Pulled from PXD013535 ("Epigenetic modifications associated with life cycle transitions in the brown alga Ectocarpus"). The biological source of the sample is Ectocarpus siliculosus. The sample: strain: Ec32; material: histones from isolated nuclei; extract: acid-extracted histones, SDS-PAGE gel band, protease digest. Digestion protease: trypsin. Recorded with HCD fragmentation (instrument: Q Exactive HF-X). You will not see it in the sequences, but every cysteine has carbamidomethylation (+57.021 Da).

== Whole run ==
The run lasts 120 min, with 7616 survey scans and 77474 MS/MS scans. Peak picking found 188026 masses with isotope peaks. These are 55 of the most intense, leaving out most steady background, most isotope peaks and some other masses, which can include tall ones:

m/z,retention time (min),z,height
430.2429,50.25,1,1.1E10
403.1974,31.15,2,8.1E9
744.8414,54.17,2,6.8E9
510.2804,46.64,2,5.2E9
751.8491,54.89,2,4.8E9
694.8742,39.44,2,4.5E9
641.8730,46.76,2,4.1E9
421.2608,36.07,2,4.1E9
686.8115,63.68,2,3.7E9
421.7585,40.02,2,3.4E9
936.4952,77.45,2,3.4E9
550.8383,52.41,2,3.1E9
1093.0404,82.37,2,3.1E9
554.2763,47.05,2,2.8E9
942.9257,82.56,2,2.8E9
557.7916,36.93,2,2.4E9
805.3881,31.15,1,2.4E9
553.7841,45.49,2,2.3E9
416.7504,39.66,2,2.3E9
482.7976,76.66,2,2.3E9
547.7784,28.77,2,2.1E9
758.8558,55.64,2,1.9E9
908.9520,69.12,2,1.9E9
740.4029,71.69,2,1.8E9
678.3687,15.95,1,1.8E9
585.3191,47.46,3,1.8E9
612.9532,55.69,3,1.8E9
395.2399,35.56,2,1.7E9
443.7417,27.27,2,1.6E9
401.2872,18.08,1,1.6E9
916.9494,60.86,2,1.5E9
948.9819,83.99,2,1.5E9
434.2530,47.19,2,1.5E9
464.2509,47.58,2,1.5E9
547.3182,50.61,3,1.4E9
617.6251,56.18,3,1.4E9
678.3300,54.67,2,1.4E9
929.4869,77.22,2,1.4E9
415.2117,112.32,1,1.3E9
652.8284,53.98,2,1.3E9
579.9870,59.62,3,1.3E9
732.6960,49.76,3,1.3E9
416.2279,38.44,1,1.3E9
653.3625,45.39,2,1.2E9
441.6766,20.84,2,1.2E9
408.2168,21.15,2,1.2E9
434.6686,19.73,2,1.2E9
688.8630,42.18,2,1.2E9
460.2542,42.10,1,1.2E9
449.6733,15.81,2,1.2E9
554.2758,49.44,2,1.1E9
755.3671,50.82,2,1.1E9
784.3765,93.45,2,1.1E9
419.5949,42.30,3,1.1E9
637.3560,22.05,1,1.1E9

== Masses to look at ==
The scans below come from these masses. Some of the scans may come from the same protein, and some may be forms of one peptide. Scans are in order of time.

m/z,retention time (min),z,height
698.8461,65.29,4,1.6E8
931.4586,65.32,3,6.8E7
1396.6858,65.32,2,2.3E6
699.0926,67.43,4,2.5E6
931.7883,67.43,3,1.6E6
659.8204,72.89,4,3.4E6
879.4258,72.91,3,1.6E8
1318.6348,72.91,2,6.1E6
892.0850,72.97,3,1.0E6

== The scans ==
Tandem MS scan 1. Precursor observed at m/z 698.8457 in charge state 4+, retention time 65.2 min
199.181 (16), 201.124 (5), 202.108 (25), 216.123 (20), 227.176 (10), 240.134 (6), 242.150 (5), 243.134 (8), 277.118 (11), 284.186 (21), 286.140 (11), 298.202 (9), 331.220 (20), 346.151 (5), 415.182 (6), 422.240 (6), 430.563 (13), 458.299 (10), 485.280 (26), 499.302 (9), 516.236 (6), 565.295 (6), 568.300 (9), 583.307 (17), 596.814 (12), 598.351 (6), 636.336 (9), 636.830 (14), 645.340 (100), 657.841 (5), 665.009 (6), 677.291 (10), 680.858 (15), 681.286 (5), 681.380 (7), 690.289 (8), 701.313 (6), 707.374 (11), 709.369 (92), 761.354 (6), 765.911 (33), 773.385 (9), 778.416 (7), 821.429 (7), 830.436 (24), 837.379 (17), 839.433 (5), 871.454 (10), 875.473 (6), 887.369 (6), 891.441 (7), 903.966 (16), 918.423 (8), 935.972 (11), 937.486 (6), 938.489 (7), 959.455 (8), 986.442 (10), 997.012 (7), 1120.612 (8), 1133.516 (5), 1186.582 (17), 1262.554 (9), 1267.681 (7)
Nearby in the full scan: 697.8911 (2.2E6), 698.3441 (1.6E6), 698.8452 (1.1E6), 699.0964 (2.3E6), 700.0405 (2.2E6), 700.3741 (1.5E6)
Ranked matches:
- GDLETGQGEVFELGAPGPAVGLDHDRR (99%)
Protein: Superoxide dismutase (Esi_0056_0049, D8LPY1)
Peak labels: 242.15 int. LGA; 243.13 int. LE; 277.12 int. FE; 286.14 b3; 331.22 y2; 415.18 b4; 422.24 int. PGPAV; 430.56 y12+++; 565.30 y4-H2O; 568.30 y10++; 583.31 y4; 596.81 y11++; 636.34 y12-H2O++; 636.83 y12-NH3++; 645.34 y12++; 680.86 y13++; 701.31 b7; 709.37 y14++; 765.91 y15++; 821.43 y16-H2O++; 830.44 y16++; 887.37 b9; 903.97 y17++; 986.44 b10; 1133.52 b11; 1262.55 b12

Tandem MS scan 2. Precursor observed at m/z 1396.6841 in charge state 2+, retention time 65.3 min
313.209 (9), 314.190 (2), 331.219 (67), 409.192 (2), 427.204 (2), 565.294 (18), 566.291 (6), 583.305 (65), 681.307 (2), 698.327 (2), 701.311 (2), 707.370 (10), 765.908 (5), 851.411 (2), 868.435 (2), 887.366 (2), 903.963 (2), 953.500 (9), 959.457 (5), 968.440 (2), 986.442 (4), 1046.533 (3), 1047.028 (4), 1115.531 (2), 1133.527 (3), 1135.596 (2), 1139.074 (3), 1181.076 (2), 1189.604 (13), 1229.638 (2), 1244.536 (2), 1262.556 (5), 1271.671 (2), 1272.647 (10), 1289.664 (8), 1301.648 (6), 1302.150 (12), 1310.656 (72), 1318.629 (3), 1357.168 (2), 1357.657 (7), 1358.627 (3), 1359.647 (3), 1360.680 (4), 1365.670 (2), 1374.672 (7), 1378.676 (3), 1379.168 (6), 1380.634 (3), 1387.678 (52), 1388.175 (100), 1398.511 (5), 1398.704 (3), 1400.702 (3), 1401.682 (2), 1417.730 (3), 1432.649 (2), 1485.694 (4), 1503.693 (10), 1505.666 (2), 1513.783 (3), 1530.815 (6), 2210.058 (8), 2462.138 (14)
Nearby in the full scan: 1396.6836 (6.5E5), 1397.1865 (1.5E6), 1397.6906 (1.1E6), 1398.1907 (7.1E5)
Same neutral mass as scan 1, in a different charge state and at about the same time. Shared peaks include scan 1's b7, b9, b10, b12, y2, y4, y15++ and y17++.
Ranked matches:
- GDLETGQGEVFELGAPGPAVGLDHDRR (99%)
Protein: Superoxide dismutase (Esi_0056_0049, D8LPY1)
Peak labels: 313.21 y2-H2O; 314.19 y2-NH3; 331.22 y2; 409.19 int. HDR; 565.29 y4-H2O; 583.31 y4; 681.31 y5-NH3; 698.33 y5; 701.31 b7; 765.91 y15++; 851.41 y7-NH3; 868.44 y7; 887.37 b9; 903.96 y17++; 953.50 y18++; 968.44 b10-H2O; 986.44 b10; 1046.53 y20++; 1047.03 y20++ iso1; 1135.60 y10; 1139.07 y22++; 1181.08 y23-NH3++; 1189.60 y23++; 1244.54 b12-H2O; 1262.56 b12; 1271.67 y12-H2O; 1272.65 y12-NH3; 1289.66 y12; 1301.65 y25-H2O++; 1302.15 y25-NH3++; 1310.66 y25++; 1359.65 y26-NH3++; 1387.68 precursor-H2O++; 1388.18 precursor-NH3++; 1400.70 y14-NH3; 1417.73 y14; 1432.65 b14; 1485.69 b15-H2O; 1503.69 b15; 1513.78 y15-NH3; 1530.82 y15; 2210.06 b23; 2462.14 b25

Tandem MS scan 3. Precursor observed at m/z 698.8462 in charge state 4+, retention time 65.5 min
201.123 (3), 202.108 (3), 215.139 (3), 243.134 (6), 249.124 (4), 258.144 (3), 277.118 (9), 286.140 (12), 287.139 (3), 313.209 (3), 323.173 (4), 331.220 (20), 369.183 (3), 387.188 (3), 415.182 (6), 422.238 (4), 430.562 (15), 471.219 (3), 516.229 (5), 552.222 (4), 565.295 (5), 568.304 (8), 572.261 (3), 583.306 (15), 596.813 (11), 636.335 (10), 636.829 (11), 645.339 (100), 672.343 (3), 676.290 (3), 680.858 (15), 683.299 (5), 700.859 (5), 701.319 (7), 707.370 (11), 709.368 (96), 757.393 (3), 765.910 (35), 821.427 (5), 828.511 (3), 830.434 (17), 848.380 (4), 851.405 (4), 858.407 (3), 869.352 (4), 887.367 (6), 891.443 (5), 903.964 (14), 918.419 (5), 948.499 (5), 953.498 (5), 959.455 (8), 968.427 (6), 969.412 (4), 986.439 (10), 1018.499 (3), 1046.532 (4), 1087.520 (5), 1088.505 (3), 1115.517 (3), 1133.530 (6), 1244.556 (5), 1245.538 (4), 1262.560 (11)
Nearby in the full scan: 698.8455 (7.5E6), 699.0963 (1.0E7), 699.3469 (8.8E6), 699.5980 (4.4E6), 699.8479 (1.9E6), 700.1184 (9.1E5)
Same precursor as scan 1 and at about the same time. Recurring here: scan 1's y11++, y12++, y12+++, y13++, y14++, y15++, y16++ and y17++.
Ranked matches:
- GDLETGQGEVFELGAPGPAVGLDHDRR (99%)
Protein: Superoxide dismutase (Esi_0056_0049, D8LPY1)
Peak labels: 215.14 int. LE-CO; 243.13 int. LE; 249.12 int. FE-CO; 258.14 a3; 277.12 int. FE; 286.14 b3; 313.21 y2-H2O; 323.17 y8+++; 331.22 y2; 387.19 a4; 415.18 b4; 422.24 int. PGPAV; 430.56 y12+++; 516.23 b5; 565.30 y4-H2O; 568.30 y10++; 583.31 y4; 596.81 y11++; 636.34 y12-H2O++; 636.83 y12-NH3++; 645.34 y12++; 672.34 y13-NH3++; 680.86 y13++; 683.30 b7-H2O; 700.86 y14-NH3++; 709.37 y14++; 757.39 y15-NH3++; 765.91 y15++; 821.43 y16-H2O++; 830.43 y16++; 851.41 y7-NH3; 887.37 b9; 903.96 y17++; 953.50 y18++; 968.43 b10-H2O; 969.41 b10-NH3; 986.44 b10; 1046.53 y20++; 1262.56 b12

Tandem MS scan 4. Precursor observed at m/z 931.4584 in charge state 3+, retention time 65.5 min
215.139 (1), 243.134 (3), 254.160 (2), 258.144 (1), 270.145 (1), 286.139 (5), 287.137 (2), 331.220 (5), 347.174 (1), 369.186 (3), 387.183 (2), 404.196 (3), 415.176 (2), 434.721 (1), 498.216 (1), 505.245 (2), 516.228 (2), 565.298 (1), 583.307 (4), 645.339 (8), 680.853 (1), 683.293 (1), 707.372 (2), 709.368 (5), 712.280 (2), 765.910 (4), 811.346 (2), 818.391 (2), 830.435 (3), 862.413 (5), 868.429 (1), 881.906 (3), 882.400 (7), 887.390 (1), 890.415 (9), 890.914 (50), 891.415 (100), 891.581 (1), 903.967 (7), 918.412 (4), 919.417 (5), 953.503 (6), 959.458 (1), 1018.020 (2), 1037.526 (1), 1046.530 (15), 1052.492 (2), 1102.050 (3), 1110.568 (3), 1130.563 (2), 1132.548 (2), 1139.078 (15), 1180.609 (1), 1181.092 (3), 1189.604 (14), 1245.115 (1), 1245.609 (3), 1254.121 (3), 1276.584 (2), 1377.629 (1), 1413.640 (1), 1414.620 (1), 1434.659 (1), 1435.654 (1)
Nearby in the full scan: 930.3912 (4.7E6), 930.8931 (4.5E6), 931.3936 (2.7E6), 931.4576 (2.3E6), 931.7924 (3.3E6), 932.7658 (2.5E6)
Same neutral mass as scan 2, in a different charge state and at about the same time. Shared peaks include that scan's y4, y7, y15++, y17++, y18++, y20++, y22++ and y23++.
Ranked matches:
- GDLETGQGEVFELGAPGPAVGLDHDRR (99%)
Protein: Superoxide dismutase (Esi_0056_0049, D8LPY1)
Peak labels: 258.14 a3; 286.14 b3; 287.14 int. TGQ; 331.22 y2; 415.18 b4; 434.72 y7++; 498.22 b5-H2O; 516.23 b5; 565.30 y4-H2O; 583.31 y4; 645.34 y12++; 680.85 y13++; 683.29 b7-H2O; 709.37 y14++; 765.91 y15++; 830.44 y16++; 868.43 y7; 887.39 b9; 903.97 y17++; 953.50 y18++; 1018.02 y19++; 1037.53 y20-H2O++; 1046.53 y20++; 1102.05 y21-NH3++; 1110.57 y21++; 1130.56 y22-NH3++; 1139.08 y22++; 1180.61 y23-H2O++; 1181.09 y23-NH3++; 1189.60 y23++; 1245.12 y24-H2O++; 1245.61 y24-NH3++; 1254.12 y24++

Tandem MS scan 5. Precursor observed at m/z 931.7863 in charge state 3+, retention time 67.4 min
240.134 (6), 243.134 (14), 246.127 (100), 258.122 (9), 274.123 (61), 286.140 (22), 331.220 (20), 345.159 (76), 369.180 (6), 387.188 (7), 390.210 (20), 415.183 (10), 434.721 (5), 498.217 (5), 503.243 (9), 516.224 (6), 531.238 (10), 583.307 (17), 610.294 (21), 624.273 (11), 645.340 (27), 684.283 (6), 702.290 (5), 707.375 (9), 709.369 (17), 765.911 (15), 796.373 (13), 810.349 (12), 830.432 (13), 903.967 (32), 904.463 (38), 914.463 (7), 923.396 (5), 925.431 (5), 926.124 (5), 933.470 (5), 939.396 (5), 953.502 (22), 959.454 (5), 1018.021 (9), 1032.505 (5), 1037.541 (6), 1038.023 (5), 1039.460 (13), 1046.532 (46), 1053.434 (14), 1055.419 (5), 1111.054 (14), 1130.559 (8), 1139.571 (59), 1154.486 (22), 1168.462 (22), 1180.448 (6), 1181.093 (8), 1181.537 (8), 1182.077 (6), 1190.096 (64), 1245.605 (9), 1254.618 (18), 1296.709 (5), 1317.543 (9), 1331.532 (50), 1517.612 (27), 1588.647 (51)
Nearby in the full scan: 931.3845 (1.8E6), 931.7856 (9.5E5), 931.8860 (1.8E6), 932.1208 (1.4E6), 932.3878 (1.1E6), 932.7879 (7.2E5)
Against scan 3, the neutral mass is about 0.98 Da heavier. Shared peaks include scan 3's y4, y12++, y14++, y15++, y16++, y17++, y18++ and y20++.
Ranked matches:
- GDLETGQ[Deamidated]GEVFELGAPGPAVGLDHDRR (99%)
Protein: Superoxide dismutase (Esi_0056_0049, D8LPY1)
Peak labels: 243.13 int. LE; 286.14 b3; 331.22 y2; 387.19 a4; 415.18 b4; 434.72 y7++; 498.22 b5-H2O; 583.31 y4; 645.34 y12++; 684.28 b7-H2O; 702.29 b7; 709.37 y14++; 765.91 y15++; 830.43 y16++; 903.97 y17++; 904.46 y17++ iso1; 953.50 y18++; 1018.02 y19++; 1038.02 y20-NH3++; 1046.53 y20++; 1111.05 y21++; 1130.56 y22-H2O++; 1139.57 y22++; 1181.09 y23-H2O++; 1190.10 y23++; 1245.61 y24-H2O++; 1254.62 y24++

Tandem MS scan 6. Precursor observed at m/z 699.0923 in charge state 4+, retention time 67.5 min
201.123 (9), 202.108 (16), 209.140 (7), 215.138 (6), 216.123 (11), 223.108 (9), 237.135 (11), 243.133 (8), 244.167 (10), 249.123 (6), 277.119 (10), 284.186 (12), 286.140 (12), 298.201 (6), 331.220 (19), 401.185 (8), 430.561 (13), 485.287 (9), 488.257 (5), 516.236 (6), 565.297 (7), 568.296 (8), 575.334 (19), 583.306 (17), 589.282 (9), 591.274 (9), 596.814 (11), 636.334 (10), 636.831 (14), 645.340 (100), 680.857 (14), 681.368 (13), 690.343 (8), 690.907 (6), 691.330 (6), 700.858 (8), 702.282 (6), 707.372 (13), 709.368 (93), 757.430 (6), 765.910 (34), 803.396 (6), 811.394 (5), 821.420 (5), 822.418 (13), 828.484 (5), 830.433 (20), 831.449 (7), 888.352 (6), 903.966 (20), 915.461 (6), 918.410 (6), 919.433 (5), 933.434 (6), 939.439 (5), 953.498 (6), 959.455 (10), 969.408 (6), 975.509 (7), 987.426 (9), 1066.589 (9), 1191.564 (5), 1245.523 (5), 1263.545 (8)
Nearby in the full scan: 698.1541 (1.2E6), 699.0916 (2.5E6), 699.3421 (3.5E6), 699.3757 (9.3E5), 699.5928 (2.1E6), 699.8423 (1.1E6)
The same neutral mass as scan 5, in a different charge state and at about the same time. Recurring here: scan 5's y2, y4, y12++, y14++, y15++, y16++, y17++ and y18++.
Ranked matches:
- GDLETGQ[Deamidated]GEVFELGAPGPAVGLDHDRR (90%)
Protein: Superoxide dismutase (Esi_0056_0049, D8LPY1)
Peak labels: 215.14 int. LE-CO; 243.13 int. LE; 249.12 int. FE-CO; 277.12 int. FE; 286.14 b3; 331.22 y2; 430.56 y12+++; 565.30 y4-H2O; 568.30 y10++; 583.31 y4; 596.81 y11++; 636.33 y12-H2O++; 636.83 y12-NH3++; 645.34 y12++; 680.86 y13++; 700.86 y14-NH3++; 709.37 y14++; 765.91 y15++; 821.42 y16-H2O++; 830.43 y16++; 888.35 b9; 903.97 y17++; 953.50 y18++; 969.41 b10-H2O; 987.43 b10; 1245.52 b12-H2O; 1263.55 b12

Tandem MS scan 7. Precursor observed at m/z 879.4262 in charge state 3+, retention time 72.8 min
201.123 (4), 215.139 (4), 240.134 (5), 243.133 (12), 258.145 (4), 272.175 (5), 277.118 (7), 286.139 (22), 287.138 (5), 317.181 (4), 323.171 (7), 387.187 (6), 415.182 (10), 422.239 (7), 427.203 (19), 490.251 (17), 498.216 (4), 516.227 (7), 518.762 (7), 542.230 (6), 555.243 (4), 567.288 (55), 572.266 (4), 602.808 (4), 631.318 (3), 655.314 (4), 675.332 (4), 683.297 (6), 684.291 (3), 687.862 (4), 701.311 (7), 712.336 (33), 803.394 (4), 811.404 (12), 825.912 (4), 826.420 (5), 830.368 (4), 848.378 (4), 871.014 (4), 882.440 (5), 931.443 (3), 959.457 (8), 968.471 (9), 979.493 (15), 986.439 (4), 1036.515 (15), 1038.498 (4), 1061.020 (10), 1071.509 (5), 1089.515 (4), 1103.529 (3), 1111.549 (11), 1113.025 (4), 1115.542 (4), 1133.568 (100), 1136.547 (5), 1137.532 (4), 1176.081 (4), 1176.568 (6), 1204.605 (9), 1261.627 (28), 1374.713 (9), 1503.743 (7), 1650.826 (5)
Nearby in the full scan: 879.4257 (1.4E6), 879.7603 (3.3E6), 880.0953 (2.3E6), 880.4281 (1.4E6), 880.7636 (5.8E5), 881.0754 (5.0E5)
Compared with scan 4, the neutral mass is about 156.10 Da lighter. Recurring here: scan 4's b3, b4 and b5. Moved by the same mass, divided by the ion's charge: that scan's y4 to 427.20 (y3 here), y7 to 712.34 (y6 here), y12++ to 567.29 (y11++ here), y13++ to 602.81 (y12++ here), y14++ to 631.32 (y13++ here).
Ranked matches:
- GDLETGQGEVFELGAPGPAVGLDHDR (99%)
Protein: Superoxide dismutase (Esi_0056_0049, D8LPY1)
Peak labels: 215.14 int. LE-CO; 243.13 int. LE; 258.15 a3; 277.12 int. FE; 286.14 b3; 323.17 int. APGP; 387.19 a4; 415.18 b4; 422.24 int. PGPAV; 427.20 y3; 490.25 y9++; 498.22 b5-H2O; 516.23 b5; 518.76 y10++; 542.23 y4; 555.24 b6-H2O; 567.29 y11++; 602.81 y12++; 631.32 y13++; 655.31 y5; 683.30 b7-H2O; 684.29 b7-NH3; 687.86 y14++; 701.31 b7; 712.34 y6; 811.40 y7; 825.91 y16++; 826.42 y16++ iso1; 882.44 y8; 968.47 y19++; 979.49 y9; 986.44 b10; 1036.52 y10; 1061.02 y21++; 1111.55 y22++; 1133.57 y11; 1204.61 y12; 1261.63 y13; 1374.71 y14; 1503.74 y15; 1650.83 y16

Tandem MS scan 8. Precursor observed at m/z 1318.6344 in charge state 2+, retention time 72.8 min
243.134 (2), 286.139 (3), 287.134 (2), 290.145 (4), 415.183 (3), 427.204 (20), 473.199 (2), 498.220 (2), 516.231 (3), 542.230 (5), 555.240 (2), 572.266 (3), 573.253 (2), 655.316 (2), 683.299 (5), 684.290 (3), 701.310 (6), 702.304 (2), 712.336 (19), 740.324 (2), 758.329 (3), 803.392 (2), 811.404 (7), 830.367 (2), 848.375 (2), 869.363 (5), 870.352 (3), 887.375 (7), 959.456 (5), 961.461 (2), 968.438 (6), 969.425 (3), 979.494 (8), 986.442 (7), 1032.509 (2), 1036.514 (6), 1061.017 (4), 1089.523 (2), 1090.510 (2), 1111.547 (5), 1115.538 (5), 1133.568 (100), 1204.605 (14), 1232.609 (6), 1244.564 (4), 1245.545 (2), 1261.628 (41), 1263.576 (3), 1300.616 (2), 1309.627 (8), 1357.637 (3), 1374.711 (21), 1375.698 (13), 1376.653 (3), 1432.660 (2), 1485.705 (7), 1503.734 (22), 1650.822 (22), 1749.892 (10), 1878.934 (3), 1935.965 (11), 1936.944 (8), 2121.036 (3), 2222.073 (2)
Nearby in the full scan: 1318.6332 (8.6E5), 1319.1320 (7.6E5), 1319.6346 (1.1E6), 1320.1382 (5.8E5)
Same neutral mass as scan 7, in a different charge state and at about the same time. The peaks in common include scan 7's y10, y11, y12, y13, y14, y16, y21++ and y22++.
Ranked matches:
- GDLETGQGEVFELGAPGPAVGLDHDR (99%)
Protein: Superoxide dismutase (Esi_0056_0049, D8LPY1)
Peak labels: 243.13 int. LE; 286.14 b3; 287.13 int. TGQ; 290.15 y2; 415.18 b4; 427.20 y3; 498.22 b5-H2O; 516.23 b5; 542.23 y4; 555.24 b6-H2O; 573.25 b6; 655.32 y5; 683.30 b7-H2O; 684.29 b7-NH3; 701.31 b7; 712.34 y6; 740.32 b8-H2O; 758.33 b8; 811.40 y7; 869.36 b9-H2O; 870.35 b9-NH3; 887.38 b9; 968.44 b10-H2O; 979.49 y9; 986.44 b10; 1032.51 y20++; 1036.51 y10; 1061.02 y21++; 1111.55 y22++; 1133.57 y11; 1204.61 y12; 1232.61 y24++; 1261.63 y13; 1309.63 precursor-H2O++; 1357.64 b13-H2O; 1374.71 y14; 1432.66 b14; 1650.82 y16; 1749.89 y17; 1878.93 y18; 1935.97 y19; 2121.04 y21; 2222.07 y22

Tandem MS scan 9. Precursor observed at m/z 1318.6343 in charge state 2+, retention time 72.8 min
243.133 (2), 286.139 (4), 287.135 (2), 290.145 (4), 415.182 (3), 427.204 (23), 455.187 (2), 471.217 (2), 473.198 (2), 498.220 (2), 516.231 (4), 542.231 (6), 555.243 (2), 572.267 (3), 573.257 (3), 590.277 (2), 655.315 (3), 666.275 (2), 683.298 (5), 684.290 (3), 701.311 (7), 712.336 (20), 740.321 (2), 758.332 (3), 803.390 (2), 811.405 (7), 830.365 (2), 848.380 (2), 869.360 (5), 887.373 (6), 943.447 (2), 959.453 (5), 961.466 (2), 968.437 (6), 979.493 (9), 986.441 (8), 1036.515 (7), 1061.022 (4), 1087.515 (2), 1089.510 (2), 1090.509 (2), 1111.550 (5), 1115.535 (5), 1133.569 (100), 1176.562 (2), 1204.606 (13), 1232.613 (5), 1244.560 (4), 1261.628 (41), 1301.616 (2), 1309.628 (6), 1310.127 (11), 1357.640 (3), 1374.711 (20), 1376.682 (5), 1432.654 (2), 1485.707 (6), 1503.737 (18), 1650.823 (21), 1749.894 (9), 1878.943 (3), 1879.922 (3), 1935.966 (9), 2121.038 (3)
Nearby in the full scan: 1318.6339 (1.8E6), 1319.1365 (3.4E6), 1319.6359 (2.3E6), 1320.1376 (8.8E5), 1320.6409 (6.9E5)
Same precursor as scan 8 and at about the same time. Recurring here: scan 8's y16, y17, y18, y19, y21, y21++, y22++ and y24++.
Ranked matches:
- GDLETGQGEVFELGAPGPAVGLDHDR (99%)
Protein: Superoxide dismutase (Esi_0056_0049, D8LPY1)
Peak labels: 243.13 int. LE; 286.14 b3; 287.14 int. TGQ; 290.15 y2; 415.18 b4; 427.20 y3; 498.22 b5-H2O; 516.23 b5; 542.23 y4; 555.24 b6-H2O; 573.26 b6; 655.32 y5; 683.30 b7-H2O; 701.31 b7; 712.34 y6; 740.32 b8-H2O; 758.33 b8; 811.41 y7; 869.36 b9-H2O; 887.37 b9; 968.44 b10-H2O; 979.49 y9; 986.44 b10; 1036.52 y10; 1061.02 y21++; 1111.55 y22++; 1133.57 y11; 1204.61 y12; 1232.61 y24++; 1261.63 y13; 1309.63 precursor-H2O++; 1310.13 precursor-NH3++; 1374.71 y14; 1432.65 b14; 1650.82 y16; 1749.89 y17; 1878.94 y18; 1935.97 y19; 2121.04 y21

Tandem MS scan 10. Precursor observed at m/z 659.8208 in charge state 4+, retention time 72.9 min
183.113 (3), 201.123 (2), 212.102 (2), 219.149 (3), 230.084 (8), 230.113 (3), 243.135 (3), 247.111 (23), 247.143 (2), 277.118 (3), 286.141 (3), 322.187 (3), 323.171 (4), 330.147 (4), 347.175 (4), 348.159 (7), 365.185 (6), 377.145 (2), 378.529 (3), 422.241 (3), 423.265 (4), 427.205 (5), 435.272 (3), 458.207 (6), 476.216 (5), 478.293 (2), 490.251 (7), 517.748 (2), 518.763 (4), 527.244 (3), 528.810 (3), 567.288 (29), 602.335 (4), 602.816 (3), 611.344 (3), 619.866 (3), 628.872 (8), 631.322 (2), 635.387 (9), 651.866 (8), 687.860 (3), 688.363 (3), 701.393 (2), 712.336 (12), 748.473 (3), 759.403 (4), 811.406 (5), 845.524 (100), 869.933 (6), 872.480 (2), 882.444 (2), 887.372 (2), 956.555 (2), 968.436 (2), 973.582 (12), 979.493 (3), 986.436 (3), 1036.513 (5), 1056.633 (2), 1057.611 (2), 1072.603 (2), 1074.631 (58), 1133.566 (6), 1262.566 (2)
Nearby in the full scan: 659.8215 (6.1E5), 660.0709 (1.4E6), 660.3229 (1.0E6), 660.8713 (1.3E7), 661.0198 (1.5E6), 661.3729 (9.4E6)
Same neutral mass as scan 9, in a different charge state and at about the same time. Shared peaks include scan 9's b9, b10, y3, y6, y7, y9, y10 and y11.
Ranked matches:
- GDLETGQGEVFELGAPGPAVGLDHDR (99%)
Protein: Superoxide dismutase (Esi_0056_0049, D8LPY1)
Peak labels: 286.14 b3; 323.17 int. APGP; 348.16 y6-NH3++; 378.53 y11+++; 422.24 int. PGPAV; 427.21 y3; 490.25 y9++; 518.76 y10++; 567.29 y11++; 602.82 y12++; 631.32 y13++; 687.86 y14++; 688.36 y14++ iso1; 712.34 y6; 811.41 y7; 882.44 y8; 887.37 b9; 968.44 b10-H2O; 979.49 y9; 986.44 b10; 1036.51 y10; 1133.57 y11; 1262.57 b12

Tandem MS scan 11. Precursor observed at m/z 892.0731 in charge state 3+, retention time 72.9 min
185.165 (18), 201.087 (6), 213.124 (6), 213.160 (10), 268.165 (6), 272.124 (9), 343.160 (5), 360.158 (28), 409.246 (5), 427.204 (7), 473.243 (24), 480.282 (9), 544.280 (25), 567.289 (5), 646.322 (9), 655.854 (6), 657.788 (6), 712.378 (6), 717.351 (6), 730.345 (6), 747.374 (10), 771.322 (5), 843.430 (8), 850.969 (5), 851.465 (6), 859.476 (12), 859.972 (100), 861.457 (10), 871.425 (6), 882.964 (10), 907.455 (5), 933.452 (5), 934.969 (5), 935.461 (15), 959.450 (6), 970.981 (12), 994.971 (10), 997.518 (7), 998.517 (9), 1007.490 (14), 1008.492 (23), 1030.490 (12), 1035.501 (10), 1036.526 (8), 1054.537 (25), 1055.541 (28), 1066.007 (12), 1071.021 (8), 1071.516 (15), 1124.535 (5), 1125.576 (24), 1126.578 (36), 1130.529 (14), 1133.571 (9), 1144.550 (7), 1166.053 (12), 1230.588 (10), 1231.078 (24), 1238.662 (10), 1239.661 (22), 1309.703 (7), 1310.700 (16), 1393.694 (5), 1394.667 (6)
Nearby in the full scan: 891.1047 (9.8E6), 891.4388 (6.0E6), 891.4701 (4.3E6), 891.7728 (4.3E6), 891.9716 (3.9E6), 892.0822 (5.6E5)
Ranked matches:
- GDLETGQGEVFELGAPGPAVGLDHDR, carrying a calcium ion in place of two protons (+37.947 Da) at an undetermined site (40%)
Protein: Superoxide dismutase (Esi_0056_0049, D8LPY1), if the peptide is right
Peak labels: 427.20 y3; 567.29 y11++; 1036.53 y10; 1130.53 y22++; 1133.57 y11

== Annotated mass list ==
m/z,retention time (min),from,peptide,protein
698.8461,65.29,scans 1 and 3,GDLETGQGEVFELGAPGPAVGLDHDRR,Superoxide dismutase (D8LPY1)
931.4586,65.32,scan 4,GDLETGQGEVFELGAPGPAVGLDHDRR,Superoxide dismutase (D8LPY1)
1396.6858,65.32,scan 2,GDLETGQGEVFELGAPGPAVGLDHDRR,Superoxide dismutase (D8LPY1)
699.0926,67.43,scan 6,GDLETGQ[Deamidated]GEVFELGAPGPAVGLDHDRR,Superoxide dismutase (D8LPY1)
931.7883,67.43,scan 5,GDLETGQ[Deamidated]GEVFELGAPGPAVGLDHDRR,Superoxide dismutase (D8LPY1)
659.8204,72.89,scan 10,GDLETGQGEVFELGAPGPAVGLDHDR,Superoxide dismutase (D8LPY1)
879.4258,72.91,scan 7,GDLETGQGEVFELGAPGPAVGLDHDR,Superoxide dismutase (D8LPY1)
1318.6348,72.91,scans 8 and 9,GDLETGQGEVFELGAPGPAVGLDHDR,Superoxide dismutase (D8LPY1)
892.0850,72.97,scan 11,GDLETGQGEVFELGAPGPAVGLDHDR with a calcium ion in place of two protons (+37.947 Da); the site is not settled (only a guess),"Superoxide dismutase (D8LPY1), if the peptide is right"

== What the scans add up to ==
- Scans 1, 2, 3, 4, 5, 6, 7, 8, 9 and 10: 2 peptides of Superoxide dismutase (Esi_0056_0049, D8LPY1). These scans cover residues 58-84 of its 313 residues. Scan 11 may belong here too.